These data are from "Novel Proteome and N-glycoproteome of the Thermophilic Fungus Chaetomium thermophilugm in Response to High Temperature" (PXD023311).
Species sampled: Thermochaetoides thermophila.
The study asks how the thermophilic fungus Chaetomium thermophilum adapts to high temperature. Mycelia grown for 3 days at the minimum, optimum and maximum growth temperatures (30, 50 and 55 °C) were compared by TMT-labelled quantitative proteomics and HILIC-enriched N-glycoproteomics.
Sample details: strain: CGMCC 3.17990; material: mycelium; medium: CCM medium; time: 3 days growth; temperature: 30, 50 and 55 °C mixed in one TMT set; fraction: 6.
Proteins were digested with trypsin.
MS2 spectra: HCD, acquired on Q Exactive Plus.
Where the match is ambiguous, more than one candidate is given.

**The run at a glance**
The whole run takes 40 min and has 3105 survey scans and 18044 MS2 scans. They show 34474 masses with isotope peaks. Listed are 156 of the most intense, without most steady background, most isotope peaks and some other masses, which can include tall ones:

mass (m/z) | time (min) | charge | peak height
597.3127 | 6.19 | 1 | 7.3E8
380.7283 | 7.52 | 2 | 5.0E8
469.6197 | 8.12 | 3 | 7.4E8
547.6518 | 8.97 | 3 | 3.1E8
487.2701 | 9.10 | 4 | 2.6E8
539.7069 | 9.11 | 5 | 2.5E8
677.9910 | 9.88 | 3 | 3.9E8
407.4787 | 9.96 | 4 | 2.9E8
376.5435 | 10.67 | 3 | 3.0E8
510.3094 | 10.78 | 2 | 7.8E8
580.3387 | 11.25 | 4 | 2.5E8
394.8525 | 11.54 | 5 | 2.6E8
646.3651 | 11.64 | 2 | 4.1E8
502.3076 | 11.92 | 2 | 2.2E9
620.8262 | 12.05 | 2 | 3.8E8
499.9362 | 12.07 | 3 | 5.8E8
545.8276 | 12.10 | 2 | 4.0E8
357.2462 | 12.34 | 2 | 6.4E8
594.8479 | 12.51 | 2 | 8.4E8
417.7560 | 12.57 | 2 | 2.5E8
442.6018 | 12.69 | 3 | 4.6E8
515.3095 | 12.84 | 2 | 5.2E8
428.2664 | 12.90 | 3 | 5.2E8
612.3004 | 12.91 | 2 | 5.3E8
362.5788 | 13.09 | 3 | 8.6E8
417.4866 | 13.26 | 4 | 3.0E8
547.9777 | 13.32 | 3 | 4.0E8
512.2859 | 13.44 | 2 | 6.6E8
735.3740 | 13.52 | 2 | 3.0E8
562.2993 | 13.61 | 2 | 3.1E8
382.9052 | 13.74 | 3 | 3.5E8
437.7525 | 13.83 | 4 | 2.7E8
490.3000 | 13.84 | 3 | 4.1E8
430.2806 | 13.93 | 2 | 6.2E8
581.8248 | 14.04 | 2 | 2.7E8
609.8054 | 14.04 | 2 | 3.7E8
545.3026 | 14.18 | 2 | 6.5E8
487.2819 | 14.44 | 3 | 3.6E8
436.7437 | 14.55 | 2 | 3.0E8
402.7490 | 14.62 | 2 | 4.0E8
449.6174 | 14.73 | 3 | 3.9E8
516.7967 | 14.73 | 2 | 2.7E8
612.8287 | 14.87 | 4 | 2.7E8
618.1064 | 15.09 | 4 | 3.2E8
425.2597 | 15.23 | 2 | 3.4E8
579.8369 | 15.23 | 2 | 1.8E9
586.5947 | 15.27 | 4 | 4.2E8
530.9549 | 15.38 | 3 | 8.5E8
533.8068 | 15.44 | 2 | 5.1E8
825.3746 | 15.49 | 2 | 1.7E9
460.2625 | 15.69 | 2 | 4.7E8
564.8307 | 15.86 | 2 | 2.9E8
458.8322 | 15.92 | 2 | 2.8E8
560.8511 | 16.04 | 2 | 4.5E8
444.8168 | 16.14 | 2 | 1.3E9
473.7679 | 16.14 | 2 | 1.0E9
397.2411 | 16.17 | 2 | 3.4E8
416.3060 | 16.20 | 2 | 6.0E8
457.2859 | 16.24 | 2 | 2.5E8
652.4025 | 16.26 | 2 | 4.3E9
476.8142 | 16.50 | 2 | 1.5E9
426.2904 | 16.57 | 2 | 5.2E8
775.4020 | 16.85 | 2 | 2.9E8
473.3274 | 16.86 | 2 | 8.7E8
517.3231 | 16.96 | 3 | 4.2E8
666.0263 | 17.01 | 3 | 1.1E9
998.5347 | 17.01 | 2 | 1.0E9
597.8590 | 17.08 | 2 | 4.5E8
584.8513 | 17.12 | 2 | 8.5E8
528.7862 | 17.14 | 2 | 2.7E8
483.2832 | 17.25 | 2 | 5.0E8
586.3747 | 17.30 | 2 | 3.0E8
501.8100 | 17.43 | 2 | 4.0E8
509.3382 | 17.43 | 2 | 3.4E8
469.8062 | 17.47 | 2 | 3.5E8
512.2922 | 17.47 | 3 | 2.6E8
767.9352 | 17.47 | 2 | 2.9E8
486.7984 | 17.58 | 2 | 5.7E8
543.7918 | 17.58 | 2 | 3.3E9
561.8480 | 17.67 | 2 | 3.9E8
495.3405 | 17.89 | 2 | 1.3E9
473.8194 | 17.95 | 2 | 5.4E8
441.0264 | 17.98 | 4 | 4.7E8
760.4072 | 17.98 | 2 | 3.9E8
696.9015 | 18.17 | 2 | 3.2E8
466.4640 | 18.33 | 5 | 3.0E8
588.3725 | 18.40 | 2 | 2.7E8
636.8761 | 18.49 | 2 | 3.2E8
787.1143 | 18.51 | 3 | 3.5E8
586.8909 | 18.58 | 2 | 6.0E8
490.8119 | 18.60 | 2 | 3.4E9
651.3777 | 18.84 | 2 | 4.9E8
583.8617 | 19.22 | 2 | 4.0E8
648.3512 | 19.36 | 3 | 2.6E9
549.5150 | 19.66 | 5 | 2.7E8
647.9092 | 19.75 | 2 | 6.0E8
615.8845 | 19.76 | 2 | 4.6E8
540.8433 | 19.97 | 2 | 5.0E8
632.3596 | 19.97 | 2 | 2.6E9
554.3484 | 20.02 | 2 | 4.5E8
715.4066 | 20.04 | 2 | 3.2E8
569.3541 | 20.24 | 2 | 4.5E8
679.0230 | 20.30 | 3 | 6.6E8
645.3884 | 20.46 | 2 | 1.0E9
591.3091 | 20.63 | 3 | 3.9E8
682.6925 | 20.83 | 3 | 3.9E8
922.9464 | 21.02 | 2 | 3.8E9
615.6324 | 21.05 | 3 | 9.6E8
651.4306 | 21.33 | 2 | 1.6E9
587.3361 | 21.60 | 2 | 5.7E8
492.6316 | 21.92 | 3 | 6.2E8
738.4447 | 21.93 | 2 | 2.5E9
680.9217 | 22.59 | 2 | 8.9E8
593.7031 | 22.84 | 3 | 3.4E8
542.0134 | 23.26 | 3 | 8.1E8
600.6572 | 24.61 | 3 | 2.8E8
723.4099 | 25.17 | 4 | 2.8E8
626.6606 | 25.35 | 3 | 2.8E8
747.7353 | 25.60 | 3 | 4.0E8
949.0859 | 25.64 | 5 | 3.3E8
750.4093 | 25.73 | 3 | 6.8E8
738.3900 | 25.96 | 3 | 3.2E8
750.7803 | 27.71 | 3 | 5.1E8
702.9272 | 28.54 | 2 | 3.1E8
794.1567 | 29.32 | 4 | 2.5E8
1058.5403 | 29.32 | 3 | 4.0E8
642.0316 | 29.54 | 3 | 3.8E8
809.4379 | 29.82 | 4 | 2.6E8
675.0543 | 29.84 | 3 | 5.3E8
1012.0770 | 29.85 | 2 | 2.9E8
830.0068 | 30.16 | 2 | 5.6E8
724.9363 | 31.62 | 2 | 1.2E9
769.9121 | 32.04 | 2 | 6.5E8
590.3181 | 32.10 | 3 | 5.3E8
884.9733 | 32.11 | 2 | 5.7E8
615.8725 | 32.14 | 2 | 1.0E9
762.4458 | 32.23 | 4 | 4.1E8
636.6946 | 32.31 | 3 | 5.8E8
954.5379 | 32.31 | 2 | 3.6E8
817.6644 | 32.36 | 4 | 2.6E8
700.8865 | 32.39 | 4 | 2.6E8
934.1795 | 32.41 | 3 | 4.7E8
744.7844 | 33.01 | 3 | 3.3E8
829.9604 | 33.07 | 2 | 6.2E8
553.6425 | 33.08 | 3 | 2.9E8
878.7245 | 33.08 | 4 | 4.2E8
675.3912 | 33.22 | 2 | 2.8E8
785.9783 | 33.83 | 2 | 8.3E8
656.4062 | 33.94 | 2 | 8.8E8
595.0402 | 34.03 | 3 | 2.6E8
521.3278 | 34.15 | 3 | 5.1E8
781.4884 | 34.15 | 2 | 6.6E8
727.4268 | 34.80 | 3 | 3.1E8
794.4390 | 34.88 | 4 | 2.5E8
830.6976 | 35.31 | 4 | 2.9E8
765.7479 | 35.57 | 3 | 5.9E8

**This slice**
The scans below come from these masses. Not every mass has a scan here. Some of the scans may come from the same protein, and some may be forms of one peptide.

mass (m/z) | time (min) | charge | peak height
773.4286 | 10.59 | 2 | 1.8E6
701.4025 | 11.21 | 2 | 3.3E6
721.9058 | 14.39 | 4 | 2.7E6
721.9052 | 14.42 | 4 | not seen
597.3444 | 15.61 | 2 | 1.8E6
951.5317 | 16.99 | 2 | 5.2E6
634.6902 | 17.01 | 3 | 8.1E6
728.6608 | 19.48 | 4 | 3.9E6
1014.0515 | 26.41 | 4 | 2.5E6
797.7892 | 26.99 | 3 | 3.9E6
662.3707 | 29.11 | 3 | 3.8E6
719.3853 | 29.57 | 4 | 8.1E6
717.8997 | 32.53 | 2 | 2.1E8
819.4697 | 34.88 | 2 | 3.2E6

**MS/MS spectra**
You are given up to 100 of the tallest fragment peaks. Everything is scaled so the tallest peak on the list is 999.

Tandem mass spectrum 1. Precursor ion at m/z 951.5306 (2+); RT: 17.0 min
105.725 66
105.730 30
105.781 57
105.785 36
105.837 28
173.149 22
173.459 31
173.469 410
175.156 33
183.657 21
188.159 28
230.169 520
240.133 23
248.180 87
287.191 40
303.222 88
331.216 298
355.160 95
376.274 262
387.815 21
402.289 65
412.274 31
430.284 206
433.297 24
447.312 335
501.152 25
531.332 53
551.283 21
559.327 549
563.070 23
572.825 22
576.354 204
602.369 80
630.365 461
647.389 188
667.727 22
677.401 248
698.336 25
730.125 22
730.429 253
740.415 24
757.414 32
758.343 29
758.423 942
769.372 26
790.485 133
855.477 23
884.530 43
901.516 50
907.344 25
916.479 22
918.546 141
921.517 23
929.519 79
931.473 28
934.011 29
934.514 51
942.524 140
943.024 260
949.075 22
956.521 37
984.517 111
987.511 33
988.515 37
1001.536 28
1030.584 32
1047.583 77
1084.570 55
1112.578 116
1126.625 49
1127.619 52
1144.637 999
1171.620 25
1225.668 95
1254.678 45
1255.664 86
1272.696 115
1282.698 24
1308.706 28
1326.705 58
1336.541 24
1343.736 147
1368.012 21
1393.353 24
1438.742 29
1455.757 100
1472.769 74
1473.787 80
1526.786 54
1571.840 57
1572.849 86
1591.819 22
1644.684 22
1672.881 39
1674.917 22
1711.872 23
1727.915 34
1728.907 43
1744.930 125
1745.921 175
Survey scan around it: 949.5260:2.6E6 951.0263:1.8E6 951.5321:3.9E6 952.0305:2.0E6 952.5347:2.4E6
Ion assignments:
cleaved tag: 230.169
a1: 303.222
b1: 331.216
internal QPE: 355.160
y1: 376.274
a2: 402.289
b2-H2O: 412.274
b2: 430.284
y2: 447.312
a3: 531.332
b3: 559.327
y8 2+: 572.825
y3: 576.354
a4: 602.369
b4: 630.365
y4: 677.401
internal PEQLTE: 698.336
a5: 730.429
b5-H2O: 740.415
b5: 758.423
y5: 790.485
b6: 855.477
y6-NH3: 901.516
y6: 918.546
parent-H2O 2+: 942.524
parent-NH3 2+: 943.024
a7: 956.521
b7: 984.517
y7: 1047.583
b8: 1112.578
y8-H2O: 1126.625
y8-NH3: 1127.619
y8: 1144.637
b9: 1225.668
y9-H2O: 1254.678
y9-NH3: 1255.664
y9: 1272.696
b10-H2O: 1308.706
b10: 1326.705
y10: 1343.736
b11: 1455.757
y11: 1472.769
b12: 1526.786
y12: 1571.840
y12 isotope: 1572.849
Putative IDs:
1) (+229.16)-TVEAQPEQLTEAK(+229.16) - 0.99
Protein: Uncharacterized protein (CTHT_0052820, G0SDS5, Chaetomium thermophilum)

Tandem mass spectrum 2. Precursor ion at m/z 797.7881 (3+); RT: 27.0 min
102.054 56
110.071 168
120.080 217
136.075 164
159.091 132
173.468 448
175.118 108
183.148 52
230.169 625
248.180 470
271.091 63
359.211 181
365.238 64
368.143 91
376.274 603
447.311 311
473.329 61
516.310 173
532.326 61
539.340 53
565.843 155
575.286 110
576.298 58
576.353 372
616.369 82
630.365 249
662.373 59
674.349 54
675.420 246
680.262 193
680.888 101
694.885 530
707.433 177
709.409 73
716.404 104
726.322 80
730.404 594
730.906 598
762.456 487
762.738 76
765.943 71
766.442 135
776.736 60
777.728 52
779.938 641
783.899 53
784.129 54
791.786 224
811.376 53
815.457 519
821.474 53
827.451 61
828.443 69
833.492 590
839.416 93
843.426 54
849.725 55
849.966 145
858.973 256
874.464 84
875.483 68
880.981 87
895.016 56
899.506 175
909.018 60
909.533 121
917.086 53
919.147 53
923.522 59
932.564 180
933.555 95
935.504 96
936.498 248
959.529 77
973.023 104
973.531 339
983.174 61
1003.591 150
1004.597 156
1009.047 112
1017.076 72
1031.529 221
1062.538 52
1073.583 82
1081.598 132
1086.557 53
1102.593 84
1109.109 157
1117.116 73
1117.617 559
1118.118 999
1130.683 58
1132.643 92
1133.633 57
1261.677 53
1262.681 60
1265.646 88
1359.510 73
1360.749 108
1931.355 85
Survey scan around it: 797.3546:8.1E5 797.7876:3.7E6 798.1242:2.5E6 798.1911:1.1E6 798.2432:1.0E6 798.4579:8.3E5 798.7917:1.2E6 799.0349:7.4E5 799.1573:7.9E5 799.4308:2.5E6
Ion assignments:
immonium E: 102.054
cleaved tag: 230.169
b1: 359.211
y1: 376.274
y2: 447.311
b5 2+: 516.310
b6 2+: 565.843
b3: 575.286
y3: 576.353
b7 2+: 630.365
b4: 674.349
y4: 675.420
b8 2+: 694.885
b9 2+: 730.404
b9 2+ isotope: 730.906
y5: 762.456
b10 2+: 779.938
parent-H2O 3+: 791.786
b11 2+: 815.457
y6: 833.492
b12-H2O 2+: 849.966
b12 2+: 858.973
b13-H2O 2+: 899.506
y7: 932.564
b14 2+: 973.023
y8: 1003.591
y8 isotope: 1004.597
y15 2+: 1017.076
b6: 1130.683
y9: 1132.643
y10: 1261.677
y10 isotope: 1262.681
y11: 1360.749
Putative IDs:
1) (+229.16)-ESEVK(+229.16)VEEAVASVEAK(+229.16) - 0.99
Protein: Uncharacterized protein (CTHT_0052820, G0SDS5, Chaetomium thermophilum)

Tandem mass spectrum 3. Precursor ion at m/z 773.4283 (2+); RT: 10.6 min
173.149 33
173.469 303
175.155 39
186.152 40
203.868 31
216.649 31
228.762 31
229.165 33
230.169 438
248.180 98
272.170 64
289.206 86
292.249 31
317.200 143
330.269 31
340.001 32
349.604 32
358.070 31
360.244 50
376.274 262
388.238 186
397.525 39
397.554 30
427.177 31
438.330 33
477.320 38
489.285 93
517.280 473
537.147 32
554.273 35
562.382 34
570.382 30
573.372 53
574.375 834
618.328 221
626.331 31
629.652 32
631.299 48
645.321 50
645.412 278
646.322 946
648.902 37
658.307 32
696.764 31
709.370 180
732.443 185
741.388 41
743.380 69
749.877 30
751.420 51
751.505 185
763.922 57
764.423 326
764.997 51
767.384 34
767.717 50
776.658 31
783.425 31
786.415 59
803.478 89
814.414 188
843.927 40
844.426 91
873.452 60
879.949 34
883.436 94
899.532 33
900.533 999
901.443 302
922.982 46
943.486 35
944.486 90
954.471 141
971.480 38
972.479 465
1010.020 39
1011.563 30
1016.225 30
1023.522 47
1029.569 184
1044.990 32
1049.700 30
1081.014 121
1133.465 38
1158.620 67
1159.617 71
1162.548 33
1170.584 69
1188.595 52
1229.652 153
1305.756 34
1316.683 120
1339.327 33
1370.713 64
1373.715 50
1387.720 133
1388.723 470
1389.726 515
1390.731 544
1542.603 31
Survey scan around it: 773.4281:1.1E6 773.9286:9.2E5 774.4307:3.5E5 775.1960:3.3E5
Ion assignments:
cleaved tag: 230.169
a1: 289.206
b1: 317.200
a2: 360.244
y1: 376.274
b2: 388.238
internal AEEP: 427.177
y2: 477.320
a3: 489.285
b3: 517.280
y3: 574.375
a4: 618.328
y4: 645.412
b4: 646.322
y5: 732.443
b5: 743.380
parent-H2O 2+: 764.423
a6: 786.415
y6: 803.478
b6: 814.414
a7: 873.452
b7-H2O: 883.436
y7: 900.533
b7: 901.443
a8: 944.486
b8-H2O: 954.471
b8: 972.479
y8-H2O: 1011.563
y8: 1029.569
y9: 1158.620
y9 isotope: 1159.617
b10: 1170.584
y10: 1229.652
Putative IDs:
1) (+229.16)-SAEEPASAPTK(+229.16) - 0.99
Protein: Uncharacterized protein (CTHT_0052820, G0SDS5, Chaetomium thermophilum)

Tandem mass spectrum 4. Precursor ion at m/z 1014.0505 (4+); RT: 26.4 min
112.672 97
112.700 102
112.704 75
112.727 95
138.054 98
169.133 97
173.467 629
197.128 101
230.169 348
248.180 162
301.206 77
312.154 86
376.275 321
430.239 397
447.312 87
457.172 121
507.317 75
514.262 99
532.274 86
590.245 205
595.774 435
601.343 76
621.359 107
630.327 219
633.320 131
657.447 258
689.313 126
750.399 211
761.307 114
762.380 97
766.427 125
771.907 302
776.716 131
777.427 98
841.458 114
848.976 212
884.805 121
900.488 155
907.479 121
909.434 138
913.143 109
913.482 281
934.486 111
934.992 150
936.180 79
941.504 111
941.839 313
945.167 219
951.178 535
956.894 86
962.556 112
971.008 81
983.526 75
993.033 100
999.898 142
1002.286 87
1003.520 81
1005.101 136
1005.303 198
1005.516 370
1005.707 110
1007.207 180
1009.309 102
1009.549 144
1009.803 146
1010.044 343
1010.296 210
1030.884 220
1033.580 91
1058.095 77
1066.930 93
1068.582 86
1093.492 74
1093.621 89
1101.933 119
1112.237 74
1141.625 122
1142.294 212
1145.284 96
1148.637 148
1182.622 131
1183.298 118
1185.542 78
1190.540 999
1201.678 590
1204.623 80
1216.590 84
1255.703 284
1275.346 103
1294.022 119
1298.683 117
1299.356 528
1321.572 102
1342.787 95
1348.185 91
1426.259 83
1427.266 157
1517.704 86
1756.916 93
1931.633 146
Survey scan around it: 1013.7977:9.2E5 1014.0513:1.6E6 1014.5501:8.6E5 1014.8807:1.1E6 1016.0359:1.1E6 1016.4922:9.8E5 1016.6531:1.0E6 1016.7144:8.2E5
Ion assignments:
cleaved tag: 230.169
b1: 301.206
y1: 376.275
y2: 507.317
y9 2+: 601.343
y3: 621.359
b4: 630.327
y4: 750.399
b10 2+: 771.907
b17 3+: 841.458
b19 3+: 913.482
b13 2+: 934.486
b13 2+ isotope: 934.992
b20 3+: 951.178
y6: 962.556
b21 3+: 983.526
b22 3+: 1007.207
parent-H2O 4+: 1009.309
parent-NH3 4+: 1009.549
parent-NH3 4+ isotope: 1009.803
b23 3+: 1030.884
y7: 1033.580
b24 3+: 1068.582
y25 3+: 1141.625
b15 2+: 1148.637
b27 3+: 1182.622
b9: 1185.542
y9: 1201.678
y19 2+: 1255.703
b20 2+: 1426.259
y14: 1756.916
Putative IDs:
1) (+229.16)-AAEEPEAEEK(+229.16)PVEAK(+229.16)PEESIPAALVENMK(+229.16) picked at isotope +1 - 0.99
Protein: Uncharacterized protein (CTHT_0052820, G0SDS5, Chaetomium thermophilum)

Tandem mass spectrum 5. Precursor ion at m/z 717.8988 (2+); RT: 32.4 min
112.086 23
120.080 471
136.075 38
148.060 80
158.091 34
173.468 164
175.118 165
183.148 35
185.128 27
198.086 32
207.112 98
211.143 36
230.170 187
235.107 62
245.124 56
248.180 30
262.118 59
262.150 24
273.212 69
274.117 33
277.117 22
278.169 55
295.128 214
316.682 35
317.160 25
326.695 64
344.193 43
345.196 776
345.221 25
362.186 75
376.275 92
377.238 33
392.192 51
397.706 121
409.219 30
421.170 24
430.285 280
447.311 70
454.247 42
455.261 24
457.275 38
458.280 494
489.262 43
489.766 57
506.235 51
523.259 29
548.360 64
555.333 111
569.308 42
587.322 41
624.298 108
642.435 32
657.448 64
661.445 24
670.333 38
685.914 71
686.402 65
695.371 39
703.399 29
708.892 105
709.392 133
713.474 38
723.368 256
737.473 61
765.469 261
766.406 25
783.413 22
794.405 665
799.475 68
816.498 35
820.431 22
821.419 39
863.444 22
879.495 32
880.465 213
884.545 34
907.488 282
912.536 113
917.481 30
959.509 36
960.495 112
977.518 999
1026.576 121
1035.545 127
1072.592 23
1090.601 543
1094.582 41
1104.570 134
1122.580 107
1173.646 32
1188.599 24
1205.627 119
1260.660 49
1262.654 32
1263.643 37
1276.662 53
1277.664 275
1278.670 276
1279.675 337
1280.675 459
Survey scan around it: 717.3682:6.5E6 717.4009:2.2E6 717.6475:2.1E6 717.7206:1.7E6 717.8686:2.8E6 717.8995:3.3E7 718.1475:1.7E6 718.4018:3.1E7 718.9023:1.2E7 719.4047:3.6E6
Ion assignments:
immonium R-NH3: 112.086
immonium F: 120.080
y1-NH3: 158.091
y1: 175.118
internal LP-CO: 183.148
internal FS-CO: 207.112
internal LP: 211.143
cleaved tag: 230.170
internal FS: 235.107
y2-NH3: 245.124
internal FN: 262.118
y2: 262.150
b1: 345.196
y3-NH3: 392.192
y3: 409.219
a2: 430.285
internal PPLF: 455.261
b2: 458.280
y8 2+: 489.262
y4-NH3: 506.235
y4: 523.259
b3: 555.333
internal PPLFN: 569.308
y5: 670.333
parent-H2O 2+: 708.892
parent-NH3 2+: 709.392
a5: 737.473
b5: 765.469
y6: 783.413
y7-NH3: 863.444
y7: 880.465
a6: 884.545
b6: 912.536
y8-H2O: 959.509
y8-NH3: 960.495
y8: 977.518
b7: 1026.576
y9-H2O: 1072.592
y9: 1090.601
b8: 1173.646
Putative IDs:
1) (+229.16)-DLPPLFNFSR - 0.99
Protein: Glycogen synthase kinase 3-like protein (CTHT_0061960, G0SE04, Chaetomium thermophilum)

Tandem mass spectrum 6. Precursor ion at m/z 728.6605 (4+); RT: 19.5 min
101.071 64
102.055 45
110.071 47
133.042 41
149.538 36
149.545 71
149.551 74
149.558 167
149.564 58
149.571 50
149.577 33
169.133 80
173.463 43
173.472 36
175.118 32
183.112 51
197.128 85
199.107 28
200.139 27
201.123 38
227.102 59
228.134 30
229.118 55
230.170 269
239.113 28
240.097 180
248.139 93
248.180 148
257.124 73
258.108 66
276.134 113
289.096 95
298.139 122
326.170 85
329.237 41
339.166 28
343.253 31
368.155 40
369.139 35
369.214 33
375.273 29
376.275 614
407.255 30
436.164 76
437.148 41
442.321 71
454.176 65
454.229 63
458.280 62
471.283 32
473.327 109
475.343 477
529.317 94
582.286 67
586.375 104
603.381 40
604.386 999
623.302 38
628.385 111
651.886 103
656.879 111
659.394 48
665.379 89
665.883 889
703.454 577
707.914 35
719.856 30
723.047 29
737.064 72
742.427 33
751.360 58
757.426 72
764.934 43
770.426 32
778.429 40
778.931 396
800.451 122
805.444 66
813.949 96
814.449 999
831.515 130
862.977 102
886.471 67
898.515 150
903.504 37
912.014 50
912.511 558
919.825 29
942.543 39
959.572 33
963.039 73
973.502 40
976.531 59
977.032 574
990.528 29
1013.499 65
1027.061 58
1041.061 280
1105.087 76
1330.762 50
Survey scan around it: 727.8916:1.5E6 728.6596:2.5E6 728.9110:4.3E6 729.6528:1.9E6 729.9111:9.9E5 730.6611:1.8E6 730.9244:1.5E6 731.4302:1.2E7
Ion assignments:
immonium Q: 101.071
immonium E: 102.055
internal PV-CO: 169.133
internal PV: 197.128
internal PE-CO: 199.107
internal QV-CO: 200.139
internal VE-CO: 201.123
internal PE: 227.102
internal QV: 228.134
internal VE: 229.118
cleaved tag: 230.170
internal EQ-H2O: 240.097
internal QQ: 257.124
internal EQ: 258.108
internal PEA: 298.139
internal PVE: 326.170
b1: 329.237
y1: 376.275
y5-H2O 2+: 407.255
internal PVEQ: 454.229
b2: 458.280
y6-H2O 2+: 471.283
y2: 475.343
b3: 529.317
internal PVEQQ: 582.286
y3-H2O: 586.375
y3: 604.386
internal PEAPVE: 623.302
b4: 628.385
b8-H2O 2+: 656.879
b8 2+: 665.883
y4: 703.454
b5: 757.426
b10 2+: 778.931
b11-H2O 2+: 805.444
b11 2+: 814.449
y5: 831.515
b12 2+: 862.977
b6: 886.471
b13-H2O 2+: 903.504
b13 2+: 912.511
y6-NH3: 942.543
y6: 959.572
b7: 973.502
b14 2+: 977.032
b15 2+: 1041.061
b16 2+: 1105.087
b8: 1330.762
Putative IDs:
1) (+229.16)-VEAVEESK(+229.16)PEAPVEQQVEVK(+229.16) - 0.99
Protein: Uncharacterized protein (CTHT_0052820, G0SDS5, Chaetomium thermophilum)

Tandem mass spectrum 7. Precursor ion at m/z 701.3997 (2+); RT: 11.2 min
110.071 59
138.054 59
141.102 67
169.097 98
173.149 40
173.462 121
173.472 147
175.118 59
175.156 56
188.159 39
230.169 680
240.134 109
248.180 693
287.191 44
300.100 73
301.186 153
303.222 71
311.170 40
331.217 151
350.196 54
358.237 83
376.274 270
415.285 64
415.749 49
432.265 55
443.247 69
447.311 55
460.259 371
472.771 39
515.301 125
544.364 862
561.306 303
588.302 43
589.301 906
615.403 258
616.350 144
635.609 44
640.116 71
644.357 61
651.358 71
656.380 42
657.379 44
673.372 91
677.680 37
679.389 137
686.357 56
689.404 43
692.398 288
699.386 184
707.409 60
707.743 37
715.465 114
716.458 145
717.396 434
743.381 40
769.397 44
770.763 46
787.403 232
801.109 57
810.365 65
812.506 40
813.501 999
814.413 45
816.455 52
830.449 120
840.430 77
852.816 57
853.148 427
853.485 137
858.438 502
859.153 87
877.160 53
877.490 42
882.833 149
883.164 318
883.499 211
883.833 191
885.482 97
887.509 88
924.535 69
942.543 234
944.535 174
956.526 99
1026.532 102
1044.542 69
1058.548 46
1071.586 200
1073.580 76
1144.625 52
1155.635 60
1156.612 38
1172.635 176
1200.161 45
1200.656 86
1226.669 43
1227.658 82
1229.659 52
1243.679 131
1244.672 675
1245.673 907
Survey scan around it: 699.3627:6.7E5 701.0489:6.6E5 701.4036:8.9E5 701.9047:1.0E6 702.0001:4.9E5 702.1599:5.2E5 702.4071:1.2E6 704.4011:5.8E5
Ion assignments:
cleaved tag: 230.169
internal APA: 240.134
a1: 303.222
b1: 331.217
y1: 376.274
a2: 432.265
y2: 447.311
b2: 460.259
y3: 544.364
a3: 561.306
b3: 589.301
y4: 615.403
b4: 686.357
parent-H2O 2+: 692.398
b5-H2O: 769.397
b5: 787.403
y6: 813.501
a6: 830.449
b6-H2O: 840.430
b6: 858.438
y7-H2O: 924.535
y7: 942.543
b8: 1026.532
y8: 1071.586
Putative IDs:
1) (+229.16)-TEEPTAPAK(+229.16) - 0.99
Protein: Uncharacterized protein (CTHT_0052820, G0SDS5, Chaetomium thermophilum)

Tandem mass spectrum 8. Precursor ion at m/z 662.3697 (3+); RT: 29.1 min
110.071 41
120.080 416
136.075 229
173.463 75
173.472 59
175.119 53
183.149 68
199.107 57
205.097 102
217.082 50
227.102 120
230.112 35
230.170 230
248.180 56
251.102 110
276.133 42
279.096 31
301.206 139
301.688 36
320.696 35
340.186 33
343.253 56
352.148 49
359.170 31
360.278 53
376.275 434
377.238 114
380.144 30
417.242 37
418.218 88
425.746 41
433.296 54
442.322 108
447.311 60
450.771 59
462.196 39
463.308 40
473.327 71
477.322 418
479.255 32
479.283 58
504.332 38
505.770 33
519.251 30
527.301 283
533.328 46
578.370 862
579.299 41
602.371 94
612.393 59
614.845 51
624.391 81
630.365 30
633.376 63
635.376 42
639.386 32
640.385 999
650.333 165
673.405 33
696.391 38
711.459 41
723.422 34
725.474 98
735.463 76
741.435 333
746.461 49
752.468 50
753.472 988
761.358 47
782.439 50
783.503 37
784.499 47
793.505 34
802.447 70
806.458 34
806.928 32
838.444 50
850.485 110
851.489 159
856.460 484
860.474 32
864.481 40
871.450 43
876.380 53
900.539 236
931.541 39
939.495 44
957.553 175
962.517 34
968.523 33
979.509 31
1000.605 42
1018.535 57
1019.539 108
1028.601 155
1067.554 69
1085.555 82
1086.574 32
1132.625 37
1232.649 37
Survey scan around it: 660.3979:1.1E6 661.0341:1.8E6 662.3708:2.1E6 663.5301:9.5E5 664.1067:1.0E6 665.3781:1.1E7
Ion assignments:
immonium F: 120.080
immonium Y: 136.075
internal PE-CO: 199.107
internal FG: 205.097
internal TN(+0.98): 217.082
internal PE: 227.102
internal GAT: 230.112
cleaved tag: 230.170
internal N(+0.98)Y-CO: 251.102
internal FGA: 276.133
internal N(+0.98)Y: 279.096
b1: 301.206
internal PEL: 340.186
y1: 376.275
internal TN(+0.98)Y: 380.144
y2: 477.322
y6 2+: 479.255
y7-H2O 2+: 505.770
b3: 527.301
y3: 578.370
a4: 612.393
b4: 640.385
y4-H2O: 723.422
a5: 725.474
b5-H2O: 735.463
y4: 741.435
b5: 753.472
y5-H2O: 838.444
y5: 856.460
b6: 900.539
y6-H2O: 939.495
b7: 957.553
a8: 1000.605
b8: 1028.601
y8-H2O: 1067.554
y8: 1085.555
y9: 1232.649
Putative IDs:
1) (+229.16)-APELIFGATN(+0.98)YTTK(+229.16) - 0.99
Protein: Glycogen synthase kinase 3-like protein (CTHT_0061960, G0SE04, Chaetomium thermophilum)

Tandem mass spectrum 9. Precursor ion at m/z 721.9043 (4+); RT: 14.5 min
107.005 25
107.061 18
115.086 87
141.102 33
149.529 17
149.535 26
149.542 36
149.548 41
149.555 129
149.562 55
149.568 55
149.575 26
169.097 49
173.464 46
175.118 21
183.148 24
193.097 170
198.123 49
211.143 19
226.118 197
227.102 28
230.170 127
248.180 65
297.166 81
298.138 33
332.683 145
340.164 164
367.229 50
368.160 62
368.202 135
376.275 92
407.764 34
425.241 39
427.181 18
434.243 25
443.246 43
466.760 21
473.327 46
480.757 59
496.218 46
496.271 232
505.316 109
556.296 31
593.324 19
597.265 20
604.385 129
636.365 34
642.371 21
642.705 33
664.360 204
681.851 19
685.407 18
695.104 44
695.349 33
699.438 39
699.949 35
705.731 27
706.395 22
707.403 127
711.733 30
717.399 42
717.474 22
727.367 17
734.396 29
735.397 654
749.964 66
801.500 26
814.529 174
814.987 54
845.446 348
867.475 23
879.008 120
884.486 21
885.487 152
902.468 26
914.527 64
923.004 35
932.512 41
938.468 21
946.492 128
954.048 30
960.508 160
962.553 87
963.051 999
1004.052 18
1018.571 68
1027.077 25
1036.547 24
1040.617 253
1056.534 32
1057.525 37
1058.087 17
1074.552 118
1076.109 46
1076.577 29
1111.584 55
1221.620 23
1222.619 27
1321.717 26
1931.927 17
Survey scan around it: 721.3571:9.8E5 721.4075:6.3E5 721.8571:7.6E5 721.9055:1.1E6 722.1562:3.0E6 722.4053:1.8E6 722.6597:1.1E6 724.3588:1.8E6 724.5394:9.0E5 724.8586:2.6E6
Ion assignments:
internal PA-CO: 141.102
internal PA: 169.097
internal PI-CO: 183.148
internal PQ-CO: 198.123
internal PI: 211.143
internal PQ: 226.118
internal EP: 227.102
cleaved tag: 230.170
b3 2+: 297.166
internal EPA: 298.138
b4 2+: 332.683
b1: 367.229
b5 2+: 368.202
y1: 376.275
y5 2+: 407.764
internal PAEE: 427.181
b7 2+: 480.757
b2: 496.271
y2: 505.316
b9-NH3 2+: 556.296
b3: 593.324
y3: 604.385
a4: 636.365
y13 3+: 642.371
y13 3+ isotope: 642.705
b4: 664.360
internal ETK(+229.16)P: 685.407
y8 2+: 699.438
a5: 707.403
y15 3+: 717.399
y4: 717.474
b5: 735.397
y9 2+: 749.964
y5: 814.529
y11 2+: 879.008
internal PAEETK(+229.16): 885.487
y12 2+: 914.527
b13 2+: 923.004
a7: 932.512
y13-H2O 2+: 954.048
b7: 960.508
y13 2+: 963.051
y14-NH3 2+: 1018.571
y14 2+: 1027.077
y7: 1040.617
Putative IDs:
1) (+229.16)-HEPAAPQPAEETK(+229.16)PEPIVEK(+229.16) - 0.99
Protein: Uncharacterized protein (CTHT_0052820, G0SDS5, Chaetomium thermophilum)

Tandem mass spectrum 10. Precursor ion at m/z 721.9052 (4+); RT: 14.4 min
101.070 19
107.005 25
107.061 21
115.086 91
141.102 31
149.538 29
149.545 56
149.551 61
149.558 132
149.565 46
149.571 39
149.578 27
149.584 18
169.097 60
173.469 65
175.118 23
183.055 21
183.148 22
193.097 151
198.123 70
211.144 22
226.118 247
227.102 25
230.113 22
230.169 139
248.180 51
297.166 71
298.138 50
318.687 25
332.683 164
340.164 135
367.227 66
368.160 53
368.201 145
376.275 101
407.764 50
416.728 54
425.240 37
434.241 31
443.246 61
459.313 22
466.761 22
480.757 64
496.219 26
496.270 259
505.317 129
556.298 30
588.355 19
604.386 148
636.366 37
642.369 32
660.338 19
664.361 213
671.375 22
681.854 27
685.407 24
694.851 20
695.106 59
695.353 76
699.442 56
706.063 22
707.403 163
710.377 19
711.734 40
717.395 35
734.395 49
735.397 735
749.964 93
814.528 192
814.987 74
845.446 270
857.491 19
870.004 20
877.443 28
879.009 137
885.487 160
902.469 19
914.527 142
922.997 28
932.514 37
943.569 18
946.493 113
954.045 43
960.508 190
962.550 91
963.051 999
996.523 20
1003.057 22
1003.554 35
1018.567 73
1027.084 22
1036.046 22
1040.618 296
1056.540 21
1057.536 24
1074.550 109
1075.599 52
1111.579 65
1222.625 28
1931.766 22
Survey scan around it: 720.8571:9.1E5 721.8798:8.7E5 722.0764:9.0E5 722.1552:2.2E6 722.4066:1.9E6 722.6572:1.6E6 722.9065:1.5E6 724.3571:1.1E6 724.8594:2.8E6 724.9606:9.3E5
The same precursor as scan 9 and at about the same time. Shared peaks include scan 9's y7, y8 2+, y9 2+, y11 2+, y12 2+, y13 2+, y13 3+ and y14 2+.
Ion assignments:
immonium Q: 101.070
internal PA-CO: 141.102
internal PA: 169.097
internal PI-CO: 183.148
internal PQ-CO: 198.123
internal PI: 211.144
internal PQ: 226.118
internal EP: 227.102
cleaved tag: 230.169
b3 2+: 297.166
internal EPA: 298.138
b4 2+: 332.683
b1: 367.227
b5 2+: 368.201
y1: 376.275
y5 2+: 407.764
b6 2+: 416.728
internal TK(+229.16): 459.313
b7 2+: 480.757
b2: 496.270
y2: 505.317
internal ETK(+229.16): 588.355
y3: 604.386
a4: 636.366
y13 3+: 642.369
b4: 664.361
internal ETK(+229.16)P: 685.407
y8 2+: 699.442
a5: 707.403
internal EETK(+229.16): 717.395
b5: 735.397
y9 2+: 749.964
y5: 814.528
y11-H2O 2+: 870.004
y11 2+: 879.009
internal PAEETK(+229.16): 885.487
y12 2+: 914.527
b13 2+: 922.997
a7: 932.514
y6: 943.569
y13-H2O 2+: 954.045
b7: 960.508
y13 2+: 963.051
y14-NH3 2+: 1018.567
y14 2+: 1027.084
b15 2+: 1036.046
y7: 1040.618
y15 2+: 1075.599
b9-NH3: 1111.579
Putative IDs:
1) (+229.16)-HEPAAPQPAEETK(+229.16)PEPIVEK(+229.16) - 0.99
Protein: Uncharacterized protein (CTHT_0052820, G0SDS5, Chaetomium thermophilum)

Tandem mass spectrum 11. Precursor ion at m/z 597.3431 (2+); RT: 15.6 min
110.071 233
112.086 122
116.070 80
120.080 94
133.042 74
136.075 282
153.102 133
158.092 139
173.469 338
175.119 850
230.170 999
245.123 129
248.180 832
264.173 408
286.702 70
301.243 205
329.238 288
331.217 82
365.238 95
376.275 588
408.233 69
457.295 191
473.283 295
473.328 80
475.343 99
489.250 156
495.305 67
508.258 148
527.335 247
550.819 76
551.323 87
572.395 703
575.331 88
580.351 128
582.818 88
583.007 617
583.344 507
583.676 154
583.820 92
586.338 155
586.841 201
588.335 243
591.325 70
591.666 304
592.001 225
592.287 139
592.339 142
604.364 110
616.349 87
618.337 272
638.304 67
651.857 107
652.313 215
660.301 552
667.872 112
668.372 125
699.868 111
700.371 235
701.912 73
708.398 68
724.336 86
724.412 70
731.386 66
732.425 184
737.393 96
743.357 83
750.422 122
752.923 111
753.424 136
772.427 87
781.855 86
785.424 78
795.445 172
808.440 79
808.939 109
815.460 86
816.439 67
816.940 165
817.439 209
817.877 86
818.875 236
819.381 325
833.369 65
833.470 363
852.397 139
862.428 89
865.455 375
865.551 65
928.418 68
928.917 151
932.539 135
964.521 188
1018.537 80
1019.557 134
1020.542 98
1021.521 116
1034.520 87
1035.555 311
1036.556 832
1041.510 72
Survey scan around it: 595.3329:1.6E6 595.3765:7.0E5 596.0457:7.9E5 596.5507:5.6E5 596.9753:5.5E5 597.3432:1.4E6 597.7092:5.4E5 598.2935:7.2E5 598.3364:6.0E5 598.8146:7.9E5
Ion assignments:
immonium R-NH3: 112.086
immonium F: 120.080
y1-NH3: 158.092
y1: 175.119
cleaved tag: 230.170
y2-NH3: 245.123
a1: 301.243
b1: 329.238
b2: 457.295
parent-H2O 2+: 588.335
b3: 604.364
b4: 732.425
y6: 737.393
b5-H2O: 815.460
b5-NH3: 816.439
b5: 833.470
y7: 865.455
b6: 932.539
Putative IDs:
1) (+229.16)-VQFQTVSR - 0.99
Protein: Putative chromatin remodeling complex protein (CTHT_0024770, G0S5M2, Chaetomium thermophilum)

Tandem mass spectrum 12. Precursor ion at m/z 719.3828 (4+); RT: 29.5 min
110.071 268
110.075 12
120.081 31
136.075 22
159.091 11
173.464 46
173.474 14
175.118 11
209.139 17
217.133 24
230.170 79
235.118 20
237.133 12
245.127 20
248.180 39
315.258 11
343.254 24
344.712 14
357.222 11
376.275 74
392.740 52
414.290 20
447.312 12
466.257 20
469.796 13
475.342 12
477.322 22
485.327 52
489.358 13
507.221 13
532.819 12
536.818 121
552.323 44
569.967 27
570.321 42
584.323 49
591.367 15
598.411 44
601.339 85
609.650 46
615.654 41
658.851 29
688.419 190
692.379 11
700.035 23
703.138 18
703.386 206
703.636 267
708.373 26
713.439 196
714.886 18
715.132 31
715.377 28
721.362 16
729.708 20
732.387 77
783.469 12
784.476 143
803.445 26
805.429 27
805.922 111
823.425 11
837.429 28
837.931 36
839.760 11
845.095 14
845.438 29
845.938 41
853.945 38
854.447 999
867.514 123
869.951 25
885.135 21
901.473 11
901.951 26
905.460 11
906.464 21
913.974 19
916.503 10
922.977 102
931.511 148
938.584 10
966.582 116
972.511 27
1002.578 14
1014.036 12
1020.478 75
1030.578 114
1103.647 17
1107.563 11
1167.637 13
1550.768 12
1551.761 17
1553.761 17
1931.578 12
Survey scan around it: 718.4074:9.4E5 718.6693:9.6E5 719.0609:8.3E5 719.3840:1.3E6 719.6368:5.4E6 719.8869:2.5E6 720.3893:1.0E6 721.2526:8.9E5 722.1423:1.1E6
Ion assignments:
immonium H: 110.071
immonium F: 120.081
internal VH-CO: 209.139
internal PF-CO: 217.133
cleaved tag: 230.170
internal HP: 235.118
internal VH: 237.133
internal PF: 245.127
a1: 315.258
b1: 343.254
y4 2+: 344.712
y1: 376.275
b2: 414.290
y2: 477.322
b3: 485.327
internal PFFD: 507.221
y7 2+: 536.818
y12 3+: 569.967
b9 2+: 584.323
y3: 591.367
b4: 598.411
y8 2+: 601.339
y13 3+: 615.654
y9 2+: 658.851
y4: 688.419
parent-CH4SO 4+: 703.386
parent-CH4SO 4+ isotope: 703.636
b5: 713.439
parent-H2O 4+: 714.886
parent-NH3 4+: 715.132
parent-NH3 4+ isotope: 715.377
y16 3+: 721.362
b17 3+: 729.708
y10 2+: 732.387
b6: 784.476
y5: 803.445
y11 2+: 805.922
b13 2+: 837.429
b13 2+ isotope: 837.931
y12-H2O 2+: 845.438
y12-NH3 2+: 845.938
y12 2+: 854.447
b7-CH4SO: 867.514
b14 2+: 901.951
y13-H2O 2+: 913.974
y13 2+: 922.977
b7: 931.511
b8-CH4SO: 966.582
y14 2+: 972.511
a8: 1002.578
b8: 1030.578
b9: 1167.637
Putative IDs:
1) (+229.16)-LAAIDAM(+15.99)VHPFFDELRDPNTK(+229.16) - 0.99
Protein: Glycogen synthase kinase 3-like protein (CTHT_0061960, G0SE04, Chaetomium thermophilum)

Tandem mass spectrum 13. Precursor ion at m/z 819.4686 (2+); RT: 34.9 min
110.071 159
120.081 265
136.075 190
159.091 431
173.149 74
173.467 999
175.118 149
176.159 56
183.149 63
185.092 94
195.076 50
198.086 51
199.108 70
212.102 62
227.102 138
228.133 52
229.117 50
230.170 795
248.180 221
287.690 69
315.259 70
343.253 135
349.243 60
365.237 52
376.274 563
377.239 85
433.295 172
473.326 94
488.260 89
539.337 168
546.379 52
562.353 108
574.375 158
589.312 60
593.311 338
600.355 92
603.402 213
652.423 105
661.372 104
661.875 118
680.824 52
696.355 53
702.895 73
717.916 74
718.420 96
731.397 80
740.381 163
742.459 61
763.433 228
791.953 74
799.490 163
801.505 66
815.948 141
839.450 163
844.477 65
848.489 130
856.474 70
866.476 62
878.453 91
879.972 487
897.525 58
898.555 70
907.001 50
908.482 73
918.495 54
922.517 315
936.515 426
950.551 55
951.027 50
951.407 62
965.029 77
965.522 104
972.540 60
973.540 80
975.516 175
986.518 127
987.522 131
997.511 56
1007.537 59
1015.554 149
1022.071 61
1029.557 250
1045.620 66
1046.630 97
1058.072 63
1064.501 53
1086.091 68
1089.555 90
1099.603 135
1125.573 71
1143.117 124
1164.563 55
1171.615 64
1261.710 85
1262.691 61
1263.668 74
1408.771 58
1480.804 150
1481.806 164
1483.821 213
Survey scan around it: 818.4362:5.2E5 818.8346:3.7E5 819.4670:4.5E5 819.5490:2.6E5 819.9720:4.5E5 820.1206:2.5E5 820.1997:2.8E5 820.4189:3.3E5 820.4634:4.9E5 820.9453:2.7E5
Ion assignments:
immonium F: 120.081
immonium Y: 136.075
cleaved tag: 230.170
a1: 349.243
y1: 376.274
b1: 377.239
y2: 539.337
b3: 593.311
y3: 652.423
b4: 740.381
y4: 799.490
b5: 839.450
y5: 898.555
b6: 986.518
b6 isotope: 987.522
y6: 1045.620
b7: 1099.603
y8: 1261.710
Putative IDs:
1) (+229.16)-FTDFVFLYK(+229.16) - 0.99
Protein: Sorting nexin-4 (CTHT_0073420, G0SHU6, Chaetomium thermophilum)

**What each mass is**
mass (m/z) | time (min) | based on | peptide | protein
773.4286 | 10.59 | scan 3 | (+229.16)-SAEEPASAPTK(+229.16) | Uncharacterized protein (G0SDS5)
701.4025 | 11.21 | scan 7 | (+229.16)-TEEPTAPAK(+229.16) | Uncharacterized protein (G0SDS5)
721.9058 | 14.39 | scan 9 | (+229.16)-HEPAAPQPAEETK(+229.16)PEPIVEK(+229.16) | Uncharacterized protein (G0SDS5)
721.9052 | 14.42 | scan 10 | (+229.16)-HEPAAPQPAEETK(+229.16)PEPIVEK(+229.16) | Uncharacterized protein (G0SDS5)
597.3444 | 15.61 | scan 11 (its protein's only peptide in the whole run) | (+229.16)-VQFQTVSR | Putative chromatin remodeling complex protein (G0S5M2) (rests on one peptide)
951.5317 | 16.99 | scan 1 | (+229.16)-TVEAQPEQLTEAK(+229.16) | Uncharacterized protein (G0SDS5)
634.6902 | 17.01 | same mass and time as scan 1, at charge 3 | (+229.16)-TVEAQPEQLTEAK(+229.16) | Uncharacterized protein (G0SDS5)
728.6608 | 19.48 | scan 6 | (+229.16)-VEAVEESK(+229.16)PEAPVEQQVEVK(+229.16) | Uncharacterized protein (G0SDS5)
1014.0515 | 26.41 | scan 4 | (+229.16)-AAEEPEAEEK(+229.16)PVEAK(+229.16)PEESIPAALVENMK(+229.16) picked at isotope +1 | Uncharacterized protein (G0SDS5)
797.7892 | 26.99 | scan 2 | (+229.16)-ESEVK(+229.16)VEEAVASVEAK(+229.16) | Uncharacterized protein (G0SDS5)
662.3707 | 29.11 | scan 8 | (+229.16)-APELIFGATN(+0.98)YTTK(+229.16) | Glycogen synthase kinase 3-like protein (G0SE04)
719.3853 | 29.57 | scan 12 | (+229.16)-LAAIDAM(+15.99)VHPFFDELRDPNTK(+229.16) | Glycogen synthase kinase 3-like protein (G0SE04)
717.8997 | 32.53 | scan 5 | (+229.16)-DLPPLFNFSR | Glycogen synthase kinase 3-like protein (G0SE04)
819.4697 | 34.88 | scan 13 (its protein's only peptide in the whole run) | (+229.16)-FTDFVFLYK(+229.16) | Sorting nexin-4 (G0SHU6) (rests on one peptide)

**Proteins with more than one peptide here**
- Scans 1, 2, 3, 4, 6, 7, 9 and 10: 7 peptides of Uncharacterized protein (CTHT_0052820, G0SDS5, Chaetomium thermophilum). These scans cover residues 279-307, 996-1006, 1474-1493, 1798-1817, 4347-4359, 4446-4454 and 4653-4668 of its 6883 residues.
- Scans 5, 8 and 12: 3 peptides of Glycogen synthase kinase 3-like protein (CTHT_0061960, G0SE04, Chaetomium thermophilum). These scans cover residues 203-216, 307-327 and 340-349 of its 394 residues.